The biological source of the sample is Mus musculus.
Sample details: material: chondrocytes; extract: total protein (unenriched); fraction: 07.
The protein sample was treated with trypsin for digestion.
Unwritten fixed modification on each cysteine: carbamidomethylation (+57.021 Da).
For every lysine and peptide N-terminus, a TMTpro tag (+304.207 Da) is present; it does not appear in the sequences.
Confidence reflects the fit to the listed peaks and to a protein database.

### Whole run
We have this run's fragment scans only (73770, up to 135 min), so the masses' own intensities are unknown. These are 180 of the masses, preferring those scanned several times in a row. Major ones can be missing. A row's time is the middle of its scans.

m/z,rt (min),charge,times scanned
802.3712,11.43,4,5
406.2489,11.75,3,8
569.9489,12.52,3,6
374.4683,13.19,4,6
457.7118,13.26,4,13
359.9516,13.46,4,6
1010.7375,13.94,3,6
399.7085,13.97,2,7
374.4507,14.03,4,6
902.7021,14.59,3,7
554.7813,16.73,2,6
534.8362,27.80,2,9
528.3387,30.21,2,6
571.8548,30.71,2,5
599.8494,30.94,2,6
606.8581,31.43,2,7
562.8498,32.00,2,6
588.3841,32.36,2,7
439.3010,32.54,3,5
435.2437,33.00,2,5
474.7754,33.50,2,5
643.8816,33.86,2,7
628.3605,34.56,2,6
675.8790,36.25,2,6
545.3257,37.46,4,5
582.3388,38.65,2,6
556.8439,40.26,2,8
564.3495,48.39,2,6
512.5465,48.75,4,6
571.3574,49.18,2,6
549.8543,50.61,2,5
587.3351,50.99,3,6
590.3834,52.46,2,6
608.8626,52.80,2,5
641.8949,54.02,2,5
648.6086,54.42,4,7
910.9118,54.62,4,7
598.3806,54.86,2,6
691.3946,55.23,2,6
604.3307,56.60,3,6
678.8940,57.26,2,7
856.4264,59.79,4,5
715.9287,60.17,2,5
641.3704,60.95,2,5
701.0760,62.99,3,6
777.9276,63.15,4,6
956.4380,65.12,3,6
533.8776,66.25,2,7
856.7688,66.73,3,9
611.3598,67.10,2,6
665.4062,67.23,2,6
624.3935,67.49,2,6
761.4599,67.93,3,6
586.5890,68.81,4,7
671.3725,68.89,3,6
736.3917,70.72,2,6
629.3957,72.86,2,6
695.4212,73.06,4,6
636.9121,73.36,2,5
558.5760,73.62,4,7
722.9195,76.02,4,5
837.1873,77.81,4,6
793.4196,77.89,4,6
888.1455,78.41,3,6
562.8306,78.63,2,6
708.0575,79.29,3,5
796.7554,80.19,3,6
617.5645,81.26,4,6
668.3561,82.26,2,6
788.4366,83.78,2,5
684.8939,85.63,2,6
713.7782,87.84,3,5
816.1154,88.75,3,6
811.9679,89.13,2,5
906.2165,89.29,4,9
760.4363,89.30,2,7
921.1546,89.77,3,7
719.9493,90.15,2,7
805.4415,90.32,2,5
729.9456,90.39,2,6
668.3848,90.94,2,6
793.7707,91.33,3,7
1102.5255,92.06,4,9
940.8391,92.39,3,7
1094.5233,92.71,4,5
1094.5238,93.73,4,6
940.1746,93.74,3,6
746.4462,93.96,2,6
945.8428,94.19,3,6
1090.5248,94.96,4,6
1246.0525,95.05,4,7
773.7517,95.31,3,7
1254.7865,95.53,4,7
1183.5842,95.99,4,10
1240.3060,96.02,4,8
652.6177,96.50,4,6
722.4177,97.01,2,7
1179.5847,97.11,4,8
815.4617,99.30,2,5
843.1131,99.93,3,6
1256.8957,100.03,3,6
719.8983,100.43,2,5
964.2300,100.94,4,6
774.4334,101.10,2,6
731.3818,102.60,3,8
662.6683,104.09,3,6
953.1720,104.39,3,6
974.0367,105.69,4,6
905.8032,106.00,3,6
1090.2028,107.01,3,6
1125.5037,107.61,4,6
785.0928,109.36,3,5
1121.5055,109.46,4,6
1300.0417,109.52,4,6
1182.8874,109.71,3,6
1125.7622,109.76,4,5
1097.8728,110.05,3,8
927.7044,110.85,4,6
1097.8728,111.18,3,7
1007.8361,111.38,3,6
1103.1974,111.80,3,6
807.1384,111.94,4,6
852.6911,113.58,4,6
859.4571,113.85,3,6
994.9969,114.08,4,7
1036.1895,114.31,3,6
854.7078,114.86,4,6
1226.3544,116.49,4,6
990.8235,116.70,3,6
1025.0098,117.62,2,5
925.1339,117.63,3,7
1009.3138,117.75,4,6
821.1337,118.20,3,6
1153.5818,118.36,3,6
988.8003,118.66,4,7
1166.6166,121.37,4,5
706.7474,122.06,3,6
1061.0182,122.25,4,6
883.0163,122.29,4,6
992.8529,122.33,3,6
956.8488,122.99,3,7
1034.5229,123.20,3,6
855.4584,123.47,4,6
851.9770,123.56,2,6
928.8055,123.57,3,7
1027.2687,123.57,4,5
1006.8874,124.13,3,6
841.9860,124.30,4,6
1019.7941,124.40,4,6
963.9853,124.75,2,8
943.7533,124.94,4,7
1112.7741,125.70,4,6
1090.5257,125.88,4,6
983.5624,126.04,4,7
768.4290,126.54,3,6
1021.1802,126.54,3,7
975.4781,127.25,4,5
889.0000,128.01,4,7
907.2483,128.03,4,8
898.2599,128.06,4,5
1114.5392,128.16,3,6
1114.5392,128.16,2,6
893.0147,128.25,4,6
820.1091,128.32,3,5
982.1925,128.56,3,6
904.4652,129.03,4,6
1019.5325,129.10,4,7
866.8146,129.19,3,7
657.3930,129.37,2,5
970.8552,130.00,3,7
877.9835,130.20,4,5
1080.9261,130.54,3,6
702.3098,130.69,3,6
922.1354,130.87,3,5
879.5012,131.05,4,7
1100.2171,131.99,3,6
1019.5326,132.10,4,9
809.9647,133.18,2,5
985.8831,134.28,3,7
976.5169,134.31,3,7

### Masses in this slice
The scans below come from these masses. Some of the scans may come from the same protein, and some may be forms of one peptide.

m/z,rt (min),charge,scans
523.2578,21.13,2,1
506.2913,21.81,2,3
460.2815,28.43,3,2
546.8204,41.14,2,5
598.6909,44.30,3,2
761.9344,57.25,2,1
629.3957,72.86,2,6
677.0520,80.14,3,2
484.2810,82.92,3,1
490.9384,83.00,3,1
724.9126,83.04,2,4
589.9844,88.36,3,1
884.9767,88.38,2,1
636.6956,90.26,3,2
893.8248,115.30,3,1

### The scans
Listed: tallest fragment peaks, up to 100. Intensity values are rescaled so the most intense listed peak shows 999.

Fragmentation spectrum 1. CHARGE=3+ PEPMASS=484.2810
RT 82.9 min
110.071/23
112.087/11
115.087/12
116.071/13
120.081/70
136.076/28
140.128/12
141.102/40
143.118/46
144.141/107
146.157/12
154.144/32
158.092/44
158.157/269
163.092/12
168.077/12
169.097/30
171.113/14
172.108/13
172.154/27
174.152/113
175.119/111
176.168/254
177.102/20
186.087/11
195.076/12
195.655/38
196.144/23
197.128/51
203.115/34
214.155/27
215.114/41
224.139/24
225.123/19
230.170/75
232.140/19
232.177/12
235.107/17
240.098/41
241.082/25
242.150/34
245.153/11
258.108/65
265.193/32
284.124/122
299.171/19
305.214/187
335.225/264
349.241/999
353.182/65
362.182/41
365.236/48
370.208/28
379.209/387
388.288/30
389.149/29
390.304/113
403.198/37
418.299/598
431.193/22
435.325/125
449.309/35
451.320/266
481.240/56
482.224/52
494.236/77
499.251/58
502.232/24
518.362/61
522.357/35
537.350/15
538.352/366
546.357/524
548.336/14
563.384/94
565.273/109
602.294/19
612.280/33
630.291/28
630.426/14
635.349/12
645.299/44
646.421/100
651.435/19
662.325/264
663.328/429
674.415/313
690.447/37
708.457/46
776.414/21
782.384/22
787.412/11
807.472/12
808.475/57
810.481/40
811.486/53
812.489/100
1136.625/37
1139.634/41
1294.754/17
Candidates:
1) LQQLPADFGR at M+2: 99%
Fragment assignments:
175.119: y1+
232.140: y2+
379.209: y3+
494.236: y4+
565.273: y5+
662.325: y6+
418.299: b1+
546.357: b2+
674.415: b3+
158.092: y1-NH3+
215.114: y2-NH3+
362.182: y3-NH3+
645.299: y6-NH3+
390.304: a1+
518.362: a2+
646.421: a3+
284.124: internal PAD
370.208: internal QQL
431.193: internal PADF
112.087: immonium R-NH3
120.081: immonium F
305.214: cleaved tag
663.328: y6+ iso1

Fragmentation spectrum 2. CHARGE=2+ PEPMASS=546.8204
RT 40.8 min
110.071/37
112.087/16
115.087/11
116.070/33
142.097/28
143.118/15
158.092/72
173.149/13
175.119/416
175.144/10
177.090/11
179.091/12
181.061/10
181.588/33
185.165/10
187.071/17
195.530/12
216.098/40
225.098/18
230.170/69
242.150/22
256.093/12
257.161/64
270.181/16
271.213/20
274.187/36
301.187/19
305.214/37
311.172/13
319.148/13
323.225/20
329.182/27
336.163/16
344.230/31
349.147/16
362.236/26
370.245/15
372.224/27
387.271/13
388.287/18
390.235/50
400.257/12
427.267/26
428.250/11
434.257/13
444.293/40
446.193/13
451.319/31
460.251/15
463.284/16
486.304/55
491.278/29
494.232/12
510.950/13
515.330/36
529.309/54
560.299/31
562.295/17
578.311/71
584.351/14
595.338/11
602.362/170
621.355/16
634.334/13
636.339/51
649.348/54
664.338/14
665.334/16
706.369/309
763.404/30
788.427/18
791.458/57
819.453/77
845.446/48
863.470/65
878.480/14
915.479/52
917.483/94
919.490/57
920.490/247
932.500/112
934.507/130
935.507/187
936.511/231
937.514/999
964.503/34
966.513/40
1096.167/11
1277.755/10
Candidates:
1) GESAGLVR: 99%
Fragment assignments:
175.119: y1+
274.187: y2+
387.271: y3+
444.293: y4+
515.330: y5+
602.362: y6+
362.236: b1+
491.278: b2+
578.311: b3+
649.348: b4+
706.369: b5+
819.453: b6+
158.092: y1-NH3+
257.161: y2-NH3+
370.245: y3-NH3+
427.267: y4-NH3+
584.351: y6-H2O+
560.299: b3-H2O+
463.284: a2+
621.355: a4+
791.458: a6+
216.098: internal SAG
242.150: internal AGL
270.181: internal GLV
329.182: internal SAGL
112.087: immonium R-NH3
305.214: cleaved tag

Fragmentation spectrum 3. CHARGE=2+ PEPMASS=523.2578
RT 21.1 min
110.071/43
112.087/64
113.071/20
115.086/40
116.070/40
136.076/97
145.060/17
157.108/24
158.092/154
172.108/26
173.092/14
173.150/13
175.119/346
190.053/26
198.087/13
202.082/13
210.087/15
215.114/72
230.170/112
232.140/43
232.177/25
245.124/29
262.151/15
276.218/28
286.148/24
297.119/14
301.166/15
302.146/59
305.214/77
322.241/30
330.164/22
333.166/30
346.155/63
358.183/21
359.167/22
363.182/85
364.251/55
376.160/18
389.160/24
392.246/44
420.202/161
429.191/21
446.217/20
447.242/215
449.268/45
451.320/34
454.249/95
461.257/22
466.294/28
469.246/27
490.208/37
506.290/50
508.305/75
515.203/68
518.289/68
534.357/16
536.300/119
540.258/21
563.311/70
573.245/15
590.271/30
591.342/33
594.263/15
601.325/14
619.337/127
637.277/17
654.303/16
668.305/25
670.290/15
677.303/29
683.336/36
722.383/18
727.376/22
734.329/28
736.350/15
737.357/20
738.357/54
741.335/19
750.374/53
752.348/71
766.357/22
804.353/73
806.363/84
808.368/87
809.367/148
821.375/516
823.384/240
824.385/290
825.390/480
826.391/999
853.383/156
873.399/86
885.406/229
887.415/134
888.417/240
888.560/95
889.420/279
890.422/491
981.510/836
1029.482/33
Candidates:
1) SGSM[Oxidation]MGR: 90%
Fragment assignments:
175.119: y1+
232.140: y2+
363.182: y3+
392.246: b1+
449.268: b2+
536.300: b3+
683.336: b4+
157.108: y1-H2O+
158.092: y1-NH3+
215.114: y2-NH3+
346.155: y3-NH3+
446.217: y4-CH4SO+
590.271: y6-CH4SO+
518.289: b3-H2O+
619.337: b4-CH4SO+
750.374: b5-CH4SO+
853.383: b6-H2O+
364.251: a1+
508.305: a3+
112.087: immonium R-NH3
305.214: cleaved tag

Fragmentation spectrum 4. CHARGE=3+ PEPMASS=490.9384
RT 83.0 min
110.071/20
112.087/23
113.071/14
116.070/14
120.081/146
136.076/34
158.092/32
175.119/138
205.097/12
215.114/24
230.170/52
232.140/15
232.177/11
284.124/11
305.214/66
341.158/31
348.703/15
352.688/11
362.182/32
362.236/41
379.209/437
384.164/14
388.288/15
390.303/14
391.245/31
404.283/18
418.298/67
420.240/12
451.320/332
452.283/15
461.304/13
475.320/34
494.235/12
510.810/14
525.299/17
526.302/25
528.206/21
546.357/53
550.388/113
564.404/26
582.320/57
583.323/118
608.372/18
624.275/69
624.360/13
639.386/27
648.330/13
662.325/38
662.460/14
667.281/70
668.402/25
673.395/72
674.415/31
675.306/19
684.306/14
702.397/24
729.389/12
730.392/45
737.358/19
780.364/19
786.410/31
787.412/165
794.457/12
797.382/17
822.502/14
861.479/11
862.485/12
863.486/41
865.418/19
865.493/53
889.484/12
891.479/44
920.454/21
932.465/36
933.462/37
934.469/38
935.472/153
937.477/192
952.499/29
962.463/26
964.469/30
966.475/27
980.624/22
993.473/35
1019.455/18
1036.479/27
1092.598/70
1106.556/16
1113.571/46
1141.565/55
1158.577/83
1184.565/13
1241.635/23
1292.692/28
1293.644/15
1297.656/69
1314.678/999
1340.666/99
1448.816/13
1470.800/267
Candidates:
1) LQQLPADFGR plus a sodium ion in place of a proton (+21.982 Da), site not determined: 90%
Fragment assignments:
175.119: y1+
232.140: y2+
379.209: y3+
684.306: y6+
418.298: b1+
546.357: b2+
674.415: b3+
1092.598: b7+
158.092: y1-NH3+
215.114: y2-NH3+
362.182: y3-NH3+
667.281: y6-NH3+
780.364: y7-NH3+
1036.479: y9-NH3+
390.303: a1+
1470.800: p+
112.087: immonium R-NH3
120.081: immonium F
305.214: cleaved tag

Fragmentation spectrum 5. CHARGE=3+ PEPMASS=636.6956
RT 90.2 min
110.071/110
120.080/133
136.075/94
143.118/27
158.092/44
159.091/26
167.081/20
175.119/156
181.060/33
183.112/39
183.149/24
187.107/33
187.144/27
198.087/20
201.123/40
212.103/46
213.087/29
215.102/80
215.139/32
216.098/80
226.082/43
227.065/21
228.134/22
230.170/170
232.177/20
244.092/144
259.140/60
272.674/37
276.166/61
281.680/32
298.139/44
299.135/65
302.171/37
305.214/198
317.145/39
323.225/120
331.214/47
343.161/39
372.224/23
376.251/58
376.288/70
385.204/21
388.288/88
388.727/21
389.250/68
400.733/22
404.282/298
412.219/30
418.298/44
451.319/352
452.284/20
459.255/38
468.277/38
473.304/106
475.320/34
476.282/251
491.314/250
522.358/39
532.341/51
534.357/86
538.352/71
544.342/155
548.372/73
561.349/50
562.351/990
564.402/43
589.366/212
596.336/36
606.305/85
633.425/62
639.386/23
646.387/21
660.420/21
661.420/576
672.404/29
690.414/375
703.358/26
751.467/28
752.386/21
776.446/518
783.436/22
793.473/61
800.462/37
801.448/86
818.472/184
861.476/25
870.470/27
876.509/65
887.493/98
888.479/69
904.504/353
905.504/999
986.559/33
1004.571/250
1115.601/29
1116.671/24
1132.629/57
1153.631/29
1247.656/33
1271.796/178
Candidates:
1) VSAVDQVSQTISLTR: 99%
Fragment assignments:
175.119: y1+
276.166: y2+
389.250: y3+
476.282: y4+
589.366: y5+
690.414: y6+
818.472: y7+
905.504: y8+
1004.571: y9+
1132.629: y10+
1247.656: y11+
404.282: b1+
491.314: b2+
562.351: b3+
661.420: b4+
776.446: b5+
904.504: b6+
158.092: y1-NH3+
259.140: y2-NH3+
372.224: y3-NH3+
459.255: y4-NH3+
672.404: y6-H2O+
800.462: y7-H2O+
801.448: y7-NH3+
400.733: y7-H2O++
888.479: y8-NH3+
1115.601: y10-NH3+
473.304: b2-H2O+
544.342: b3-H2O+
376.288: a1+
534.357: a3+
633.425: a4+
876.509: a6+
183.112: internal IS-H2O
187.107: internal VS
187.144: internal TI-CO
198.087: internal SQ-H2O
201.123: internal IS
215.102: internal VD
215.139: internal TI
216.098: internal SQ
228.134: internal QV
244.092: internal DQ
299.135: internal SQT-H2O
302.171: internal TIS
317.145: internal SQT
343.161: internal VDQ
305.214: cleaved tag

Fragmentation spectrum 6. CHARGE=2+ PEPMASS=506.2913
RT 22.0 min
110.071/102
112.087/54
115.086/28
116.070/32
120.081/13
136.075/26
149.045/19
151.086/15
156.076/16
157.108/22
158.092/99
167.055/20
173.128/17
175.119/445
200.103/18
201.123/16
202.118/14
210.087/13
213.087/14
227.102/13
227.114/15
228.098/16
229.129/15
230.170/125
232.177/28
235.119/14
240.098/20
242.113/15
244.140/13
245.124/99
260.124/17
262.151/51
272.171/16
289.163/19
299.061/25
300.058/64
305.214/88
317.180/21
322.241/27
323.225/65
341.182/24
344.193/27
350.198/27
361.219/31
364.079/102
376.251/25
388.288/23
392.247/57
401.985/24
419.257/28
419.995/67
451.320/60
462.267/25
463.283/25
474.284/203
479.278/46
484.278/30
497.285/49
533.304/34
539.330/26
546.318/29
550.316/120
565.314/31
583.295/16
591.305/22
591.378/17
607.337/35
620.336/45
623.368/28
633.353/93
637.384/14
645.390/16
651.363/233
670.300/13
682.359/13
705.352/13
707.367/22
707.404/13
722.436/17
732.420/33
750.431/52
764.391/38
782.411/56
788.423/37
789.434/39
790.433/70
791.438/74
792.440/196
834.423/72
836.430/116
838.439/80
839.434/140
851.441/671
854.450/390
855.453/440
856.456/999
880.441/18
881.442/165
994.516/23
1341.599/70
Candidates:
1) SSATVSR: 99%
Fragment assignments:
175.119: y1+
262.151: y2+
361.219: y3+
462.267: y4+
533.304: y5+
620.336: y6+
392.247: b1+
479.278: b2+
550.316: b3+
651.363: b4+
750.431: b5+
157.108: y1-H2O+
158.092: y1-NH3+
244.140: y2-H2O+
245.124: y2-NH3+
344.193: y3-NH3+
633.353: b4-H2O+
732.420: b5-H2O+
623.368: a4+
722.436: a5+
497.285: p-H2O++
242.113: internal SAT-H2O
260.124: internal SAT
112.087: immonium R-NH3
305.214: cleaved tag

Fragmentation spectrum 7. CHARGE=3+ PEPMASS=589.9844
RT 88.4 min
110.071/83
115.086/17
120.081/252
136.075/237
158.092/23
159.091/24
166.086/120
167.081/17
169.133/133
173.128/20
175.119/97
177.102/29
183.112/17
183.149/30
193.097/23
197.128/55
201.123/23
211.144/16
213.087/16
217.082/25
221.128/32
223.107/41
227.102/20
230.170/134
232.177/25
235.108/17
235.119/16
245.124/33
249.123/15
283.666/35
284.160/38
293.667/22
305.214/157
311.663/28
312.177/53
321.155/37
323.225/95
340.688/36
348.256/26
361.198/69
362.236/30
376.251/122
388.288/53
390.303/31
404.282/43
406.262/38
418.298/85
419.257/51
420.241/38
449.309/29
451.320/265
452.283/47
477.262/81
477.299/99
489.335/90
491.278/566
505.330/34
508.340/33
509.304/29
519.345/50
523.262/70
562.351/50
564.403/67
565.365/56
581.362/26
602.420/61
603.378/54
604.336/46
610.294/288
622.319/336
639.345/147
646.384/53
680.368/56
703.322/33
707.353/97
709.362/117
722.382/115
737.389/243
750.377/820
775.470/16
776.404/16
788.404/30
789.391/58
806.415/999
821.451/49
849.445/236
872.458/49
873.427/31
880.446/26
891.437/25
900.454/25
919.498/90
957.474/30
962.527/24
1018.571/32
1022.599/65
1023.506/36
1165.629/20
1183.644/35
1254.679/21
Candidates:
1) ADMQVLPVSGGFSR: 99%
Fragment assignments:
175.119: y1+
523.262: y5+
610.294: y6+
709.362: y7+
806.415: y8+
919.498: y9+
1018.571: y10+
376.251: b1+
491.278: b2+
622.319: b3+
750.377: b4+
849.445: b5+
962.527: b6+
158.092: y1-NH3+
245.124: y2-NH3+
788.404: y8-H2O+
789.391: y8-NH3+
348.256: a1+
722.382: a4+
821.451: a5+
169.133: internal PV-CO
183.149: internal LP-CO
197.128: internal PV
211.144: internal LP
235.108: internal FS
284.160: internal PVS
120.081: immonium F
305.214: cleaved tag

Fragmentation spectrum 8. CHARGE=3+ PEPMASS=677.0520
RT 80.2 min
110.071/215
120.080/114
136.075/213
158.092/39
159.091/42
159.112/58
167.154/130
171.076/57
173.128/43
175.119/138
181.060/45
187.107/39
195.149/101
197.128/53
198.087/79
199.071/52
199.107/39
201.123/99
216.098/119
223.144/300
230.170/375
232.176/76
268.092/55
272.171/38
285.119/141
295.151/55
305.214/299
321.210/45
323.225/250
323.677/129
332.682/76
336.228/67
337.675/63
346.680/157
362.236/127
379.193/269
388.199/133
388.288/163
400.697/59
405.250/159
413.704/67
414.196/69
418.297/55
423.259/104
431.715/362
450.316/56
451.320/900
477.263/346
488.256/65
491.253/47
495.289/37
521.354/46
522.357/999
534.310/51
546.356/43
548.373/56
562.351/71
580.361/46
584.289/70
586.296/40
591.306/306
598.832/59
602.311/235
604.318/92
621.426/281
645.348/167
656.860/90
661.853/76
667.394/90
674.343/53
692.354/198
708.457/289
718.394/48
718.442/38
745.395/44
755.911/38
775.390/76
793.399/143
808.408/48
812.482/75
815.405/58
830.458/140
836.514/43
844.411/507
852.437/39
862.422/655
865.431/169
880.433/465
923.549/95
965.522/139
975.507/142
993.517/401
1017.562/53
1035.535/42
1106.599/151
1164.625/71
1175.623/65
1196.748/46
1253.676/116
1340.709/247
Candidates:
1) GN[Deamidated]NTTSLLSQSVAK: 98%
Fragment assignments:
451.320: y1+
522.357: y2+
621.426: y3+
708.457: y4+
836.514: y5+
923.549: y6+
362.236: b1+
477.263: b2+
591.306: b3+
692.354: b4+
793.399: b5+
880.433: b6+
993.517: b7+
1106.599: b8+
674.343: b4-H2O+
775.390: b5-H2O+
862.422: b6-H2O+
975.507: b7-H2O+
1175.623: b9-H2O+
852.437: a6+
965.522: a7+
305.214: cleaved tag

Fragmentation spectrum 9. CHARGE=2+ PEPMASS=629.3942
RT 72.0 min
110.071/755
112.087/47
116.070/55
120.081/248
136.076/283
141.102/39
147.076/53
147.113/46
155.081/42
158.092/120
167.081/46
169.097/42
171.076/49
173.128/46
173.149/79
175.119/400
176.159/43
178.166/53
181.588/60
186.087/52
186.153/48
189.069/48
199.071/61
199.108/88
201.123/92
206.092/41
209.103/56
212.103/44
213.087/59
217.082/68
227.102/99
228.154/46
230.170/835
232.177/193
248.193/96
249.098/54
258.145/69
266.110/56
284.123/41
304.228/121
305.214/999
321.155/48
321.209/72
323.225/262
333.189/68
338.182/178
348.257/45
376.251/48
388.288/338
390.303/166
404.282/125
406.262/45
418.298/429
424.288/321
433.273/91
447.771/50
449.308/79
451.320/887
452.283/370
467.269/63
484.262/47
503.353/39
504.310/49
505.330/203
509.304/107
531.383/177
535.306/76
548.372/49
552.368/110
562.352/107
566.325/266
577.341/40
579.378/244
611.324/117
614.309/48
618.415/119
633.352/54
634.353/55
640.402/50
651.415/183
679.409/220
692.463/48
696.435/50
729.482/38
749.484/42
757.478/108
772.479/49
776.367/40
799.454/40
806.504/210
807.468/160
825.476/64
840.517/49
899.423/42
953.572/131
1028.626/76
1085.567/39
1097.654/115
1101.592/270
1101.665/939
Candidates:
1) FGGGALK: 70%
Fragment assignments:
451.320: y1+
692.463: y4+
749.484: y5+
806.504: y6+
452.283: b1+
509.304: b2+
566.325: b3+
807.468: b6+
618.415: y3-NH3+
424.288: a1+
120.081: immonium F
305.214: cleaved tag

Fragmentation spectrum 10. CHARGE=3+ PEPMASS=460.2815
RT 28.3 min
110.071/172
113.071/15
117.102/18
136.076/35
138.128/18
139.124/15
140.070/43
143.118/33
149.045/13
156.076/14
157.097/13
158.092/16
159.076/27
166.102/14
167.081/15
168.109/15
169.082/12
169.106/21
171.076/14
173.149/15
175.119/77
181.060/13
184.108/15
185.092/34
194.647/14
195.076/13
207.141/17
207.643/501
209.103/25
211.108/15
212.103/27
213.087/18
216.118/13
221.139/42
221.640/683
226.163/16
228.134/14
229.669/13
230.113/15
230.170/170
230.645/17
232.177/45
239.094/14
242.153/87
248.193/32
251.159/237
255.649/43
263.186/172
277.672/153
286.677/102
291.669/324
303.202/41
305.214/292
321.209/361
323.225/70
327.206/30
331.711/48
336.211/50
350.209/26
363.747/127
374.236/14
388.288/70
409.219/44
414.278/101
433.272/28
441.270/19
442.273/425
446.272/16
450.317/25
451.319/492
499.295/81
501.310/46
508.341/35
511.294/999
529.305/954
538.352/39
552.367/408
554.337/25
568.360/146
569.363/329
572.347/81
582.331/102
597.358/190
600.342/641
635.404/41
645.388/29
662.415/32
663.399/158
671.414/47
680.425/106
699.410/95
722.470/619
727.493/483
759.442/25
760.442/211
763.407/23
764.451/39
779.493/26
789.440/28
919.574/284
Candidates:
1) HSAVQTK: 99%
Fragment assignments:
451.319: y1+
226.163: y1++
552.367: y2+
680.425: y3+
779.493: y4+
442.273: b1+
221.640: b1++
529.305: b2+
600.342: b3+
699.410: b4+
350.209: b4++
662.415: y3-H2O+
663.399: y3-NH3+
331.711: y3-H2O++
511.294: b2-H2O+
582.331: b3-H2O+
291.669: b3-H2O++
414.278: a1+
501.310: a2+
572.347: a3+
671.414: a4+
159.076: internal SA
212.103: internal QT-H2O
228.134: internal VQ
230.113: internal QT
110.071: immonium H
305.214: cleaved tag

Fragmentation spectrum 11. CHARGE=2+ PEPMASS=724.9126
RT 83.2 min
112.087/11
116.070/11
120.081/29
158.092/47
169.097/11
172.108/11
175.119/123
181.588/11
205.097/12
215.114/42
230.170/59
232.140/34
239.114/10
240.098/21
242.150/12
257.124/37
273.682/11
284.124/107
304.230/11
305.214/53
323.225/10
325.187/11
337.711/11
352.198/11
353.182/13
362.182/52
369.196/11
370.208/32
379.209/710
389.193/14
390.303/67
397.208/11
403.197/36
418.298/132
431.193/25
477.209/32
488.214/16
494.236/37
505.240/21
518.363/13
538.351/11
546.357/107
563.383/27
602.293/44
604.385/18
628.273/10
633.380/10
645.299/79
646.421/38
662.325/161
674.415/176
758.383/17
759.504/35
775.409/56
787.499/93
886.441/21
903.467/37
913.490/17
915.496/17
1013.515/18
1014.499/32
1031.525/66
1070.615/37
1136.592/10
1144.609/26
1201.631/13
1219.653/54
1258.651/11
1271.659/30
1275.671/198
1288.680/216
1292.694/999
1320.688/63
Compared with scan 4, this peptide measures about 21.98 Da lighter. Recurring here: scan 4's b1+, b2+, b3+, y1+, y2+ and y3+. Shifted by that mass: that scan's b7+ to 1070.615, y6+ to 662.325.
Candidates:
1) LQQLPADFGR: 99%
Fragment assignments:
175.119: y1+
232.140: y2+
379.209: y3+
494.236: y4+
662.325: y6+
775.409: y7+
903.467: y8+
1031.525: y9+
418.298: b1+
546.357: b2+
674.415: b3+
787.499: b4+
1070.615: b7+
158.092: y1-NH3+
215.114: y2-NH3+
362.182: y3-NH3+
477.209: y4-NH3+
645.299: y6-NH3+
758.383: y7-NH3+
886.441: y8-NH3+
1013.515: y9-H2O+
1014.499: y9-NH3+
390.303: a1+
518.363: a2+
646.421: a3+
759.504: a4+
169.097: internal PA
205.097: internal FG
242.150: internal QL
257.124: internal QQ
284.124: internal PAD
370.208: internal QQL
397.208: internal LPAD
431.193: internal PADF
488.214: internal PADFG
112.087: immonium R-NH3
120.081: immonium F
305.214: cleaved tag

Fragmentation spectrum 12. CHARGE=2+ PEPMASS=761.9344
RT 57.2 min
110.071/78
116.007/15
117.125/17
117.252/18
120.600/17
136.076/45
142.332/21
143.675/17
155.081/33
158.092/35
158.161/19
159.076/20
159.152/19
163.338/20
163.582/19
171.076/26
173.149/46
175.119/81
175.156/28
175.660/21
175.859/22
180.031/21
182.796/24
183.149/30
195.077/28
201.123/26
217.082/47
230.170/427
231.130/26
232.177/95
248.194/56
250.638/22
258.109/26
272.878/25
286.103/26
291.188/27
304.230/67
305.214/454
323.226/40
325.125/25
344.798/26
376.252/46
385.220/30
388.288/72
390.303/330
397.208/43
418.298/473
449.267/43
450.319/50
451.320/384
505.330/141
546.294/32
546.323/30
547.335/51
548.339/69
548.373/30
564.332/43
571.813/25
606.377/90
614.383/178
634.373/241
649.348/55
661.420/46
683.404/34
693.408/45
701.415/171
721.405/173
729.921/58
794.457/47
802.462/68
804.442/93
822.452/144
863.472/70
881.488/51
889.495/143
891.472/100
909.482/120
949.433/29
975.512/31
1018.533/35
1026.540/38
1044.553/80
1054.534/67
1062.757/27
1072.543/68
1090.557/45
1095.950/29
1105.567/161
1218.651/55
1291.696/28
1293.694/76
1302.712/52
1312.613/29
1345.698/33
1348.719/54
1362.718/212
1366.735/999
Candidates:
1) LSESTSYK: 99%
Fragment assignments:
451.320: y1+
614.383: y2+
701.415: y3+
802.462: y4+
889.495: y5+
1018.533: y6+
1105.567: y7+
418.298: b1+
505.330: b2+
634.373: b3+
721.405: b4+
822.452: b5+
909.482: b6+
1072.543: b7+
683.404: y3-H2O+
804.442: b5-H2O+
891.472: b6-H2O+
1054.534: b7-H2O+
390.303: a1+
606.377: a3+
693.408: a4+
794.457: a5+
881.488: a6+
1044.553: a7+
217.082: internal SE
136.076: immonium Y
305.214: cleaved tag

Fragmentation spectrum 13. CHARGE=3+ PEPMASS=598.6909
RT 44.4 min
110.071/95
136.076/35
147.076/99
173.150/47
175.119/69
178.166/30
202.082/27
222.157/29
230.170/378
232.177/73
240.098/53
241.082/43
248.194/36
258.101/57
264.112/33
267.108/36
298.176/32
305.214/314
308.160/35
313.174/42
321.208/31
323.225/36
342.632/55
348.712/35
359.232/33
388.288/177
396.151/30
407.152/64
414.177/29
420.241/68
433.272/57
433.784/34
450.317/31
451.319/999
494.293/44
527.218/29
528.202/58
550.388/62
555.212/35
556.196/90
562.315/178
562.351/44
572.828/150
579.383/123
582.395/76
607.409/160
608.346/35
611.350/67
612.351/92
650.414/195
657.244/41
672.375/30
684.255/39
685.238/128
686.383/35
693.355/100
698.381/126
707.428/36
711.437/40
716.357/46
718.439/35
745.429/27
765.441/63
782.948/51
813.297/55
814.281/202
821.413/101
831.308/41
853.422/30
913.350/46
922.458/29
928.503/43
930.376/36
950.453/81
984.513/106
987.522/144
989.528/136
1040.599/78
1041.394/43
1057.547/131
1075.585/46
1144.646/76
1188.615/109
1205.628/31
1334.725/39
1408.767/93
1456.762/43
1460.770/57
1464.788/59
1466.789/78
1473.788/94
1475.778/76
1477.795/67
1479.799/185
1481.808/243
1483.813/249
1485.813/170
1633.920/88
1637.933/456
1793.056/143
Candidates:
1) KEYDAQK: 99%
Fragment assignments:
451.319: y1+
579.383: y2+
650.414: y3+
765.441: y4+
928.503: y5+
1057.547: y6+
433.784: b2++
1144.646: b4+
572.828: b4++
608.346: b5++
672.375: b6++
562.351: y2-NH3+
136.076: immonium Y
305.214: cleaved tag

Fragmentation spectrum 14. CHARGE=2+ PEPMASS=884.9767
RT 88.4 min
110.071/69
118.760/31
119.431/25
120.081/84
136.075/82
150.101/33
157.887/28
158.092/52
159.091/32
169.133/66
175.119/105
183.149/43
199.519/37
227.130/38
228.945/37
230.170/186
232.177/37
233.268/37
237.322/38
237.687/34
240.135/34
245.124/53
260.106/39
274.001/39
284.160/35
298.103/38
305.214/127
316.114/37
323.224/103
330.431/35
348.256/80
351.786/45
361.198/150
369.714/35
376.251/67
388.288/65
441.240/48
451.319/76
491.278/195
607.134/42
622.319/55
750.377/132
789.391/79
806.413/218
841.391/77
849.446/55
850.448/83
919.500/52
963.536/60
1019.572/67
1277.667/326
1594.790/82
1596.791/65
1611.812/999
Candidates:
1) ADMQVLPVSGGFSR at M+1: 99%
Fragment assignments:
175.119: y1+
806.413: y8+
919.500: y9+
1277.667: y12+
376.251: b1+
491.278: b2+
622.319: b3+
750.377: b4+
849.446: b5+
158.092: y1-NH3+
245.124: y2-NH3+
789.391: y8-NH3+
348.256: a1+
284.160: internal PVS
120.081: immonium F
305.214: cleaved tag
850.448: b5+ iso1

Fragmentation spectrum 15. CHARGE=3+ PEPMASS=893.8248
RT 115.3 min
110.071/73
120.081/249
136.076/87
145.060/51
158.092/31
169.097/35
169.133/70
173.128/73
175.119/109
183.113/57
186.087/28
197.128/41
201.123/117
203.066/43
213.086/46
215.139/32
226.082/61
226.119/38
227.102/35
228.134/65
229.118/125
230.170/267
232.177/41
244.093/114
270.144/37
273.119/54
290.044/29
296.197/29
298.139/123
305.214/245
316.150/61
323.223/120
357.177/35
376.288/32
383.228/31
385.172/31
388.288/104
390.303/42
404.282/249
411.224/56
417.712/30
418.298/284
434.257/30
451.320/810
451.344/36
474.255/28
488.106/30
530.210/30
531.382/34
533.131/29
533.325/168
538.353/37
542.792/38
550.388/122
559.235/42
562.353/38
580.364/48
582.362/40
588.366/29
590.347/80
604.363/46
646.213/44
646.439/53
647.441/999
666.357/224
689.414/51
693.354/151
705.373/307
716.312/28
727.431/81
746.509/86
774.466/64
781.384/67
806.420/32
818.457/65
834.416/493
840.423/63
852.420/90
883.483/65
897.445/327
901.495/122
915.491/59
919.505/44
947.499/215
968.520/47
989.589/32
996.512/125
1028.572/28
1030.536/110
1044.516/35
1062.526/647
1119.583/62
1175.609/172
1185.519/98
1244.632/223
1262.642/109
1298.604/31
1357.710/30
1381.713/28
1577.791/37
Candidates:
1) LDGN[Deamidated]ELDLSLSDLNEVPVK: 99%
Fragment assignments:
451.320: y1+
550.388: y2+
647.441: y3+
746.509: y4+
989.589: y6+
418.298: b1+
533.325: b2+
590.347: b3+
705.373: b4+
834.416: b5+
947.499: b6+
1062.526: b7+
1175.609: b8+
1262.642: b9+
1577.791: b12+
1044.516: b7-H2O+
1244.632: b9-H2O+
1357.710: b10-H2O+
390.303: a1+
562.353: a3+
806.420: a5+
919.505: a6+
169.133: internal VP-CO
173.128: internal LS-CO
183.113: internal LS-H2O
197.128: internal VP
201.123: internal LS
203.066: internal SD
226.082: internal NE-H2O
228.134: internal LN
229.118: internal LD
244.093: internal NE
296.197: internal VPV
298.139: internal DLS-H2O
316.150: internal DLS
357.177: internal LNE
305.214: cleaved tag

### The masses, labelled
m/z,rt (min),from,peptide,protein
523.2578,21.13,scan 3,SGSM[Oxidation]MGR,"ITIH4 of Bos taurus, a contaminant"
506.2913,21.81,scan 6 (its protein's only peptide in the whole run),SSATVSR,Snx18 (rests on one peptide)
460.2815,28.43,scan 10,HSAVQTK,Ptpn12
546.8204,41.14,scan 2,GESAGLVR,"ITIH4 of Bos taurus, a contaminant"
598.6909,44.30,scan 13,KEYDAQK,Lrrc59
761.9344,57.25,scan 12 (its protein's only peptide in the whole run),LSESTSYK,Fndc3a (rests on one peptide)
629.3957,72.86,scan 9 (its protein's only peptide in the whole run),FGGGALK (uncertain),"Rabl3, if the peptide is right (rests on one peptide)"
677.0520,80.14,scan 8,GN[Deamidated]NTTSLLSQSVAK,Uqcrc2
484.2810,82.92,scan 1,LQQLPADFGR at M+2,Lrrc59
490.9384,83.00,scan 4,"LQQLPADFGR and a sodium ion in place of a proton (+21.982 Da), position not fixed by the fragments",Lrrc59
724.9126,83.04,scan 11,LQQLPADFGR,Lrrc59
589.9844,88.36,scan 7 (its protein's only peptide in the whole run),ADMQVLPVSGGFSR,Chsy1 (rests on one peptide)
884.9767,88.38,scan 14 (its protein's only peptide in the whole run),ADMQVLPVSGGFSR at M+1,Chsy1 (rests on one peptide)
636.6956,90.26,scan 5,VSAVDQVSQTISLTR,Edc3
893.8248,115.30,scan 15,LDGN[Deamidated]ELDLSLSDLNEVPVK,Lrrc59

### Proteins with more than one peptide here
- Scans 1, 4, 11, 13 and 15: 3 peptides of Leucine-rich repeat-containing protein 59 (Lrrc59, Q922Q8). These scans cover residues 15-33, 74-83 and 201-207 of its 307 residues.
- Scans 2 and 3: 2 peptides of Inter-alpha-trypsin inhibitor heavy chain H4 (ITIH4, Q3T052, Bos taurus), a common contaminant. These scans cover residues 113-120 and 283-289 of its 916 residues.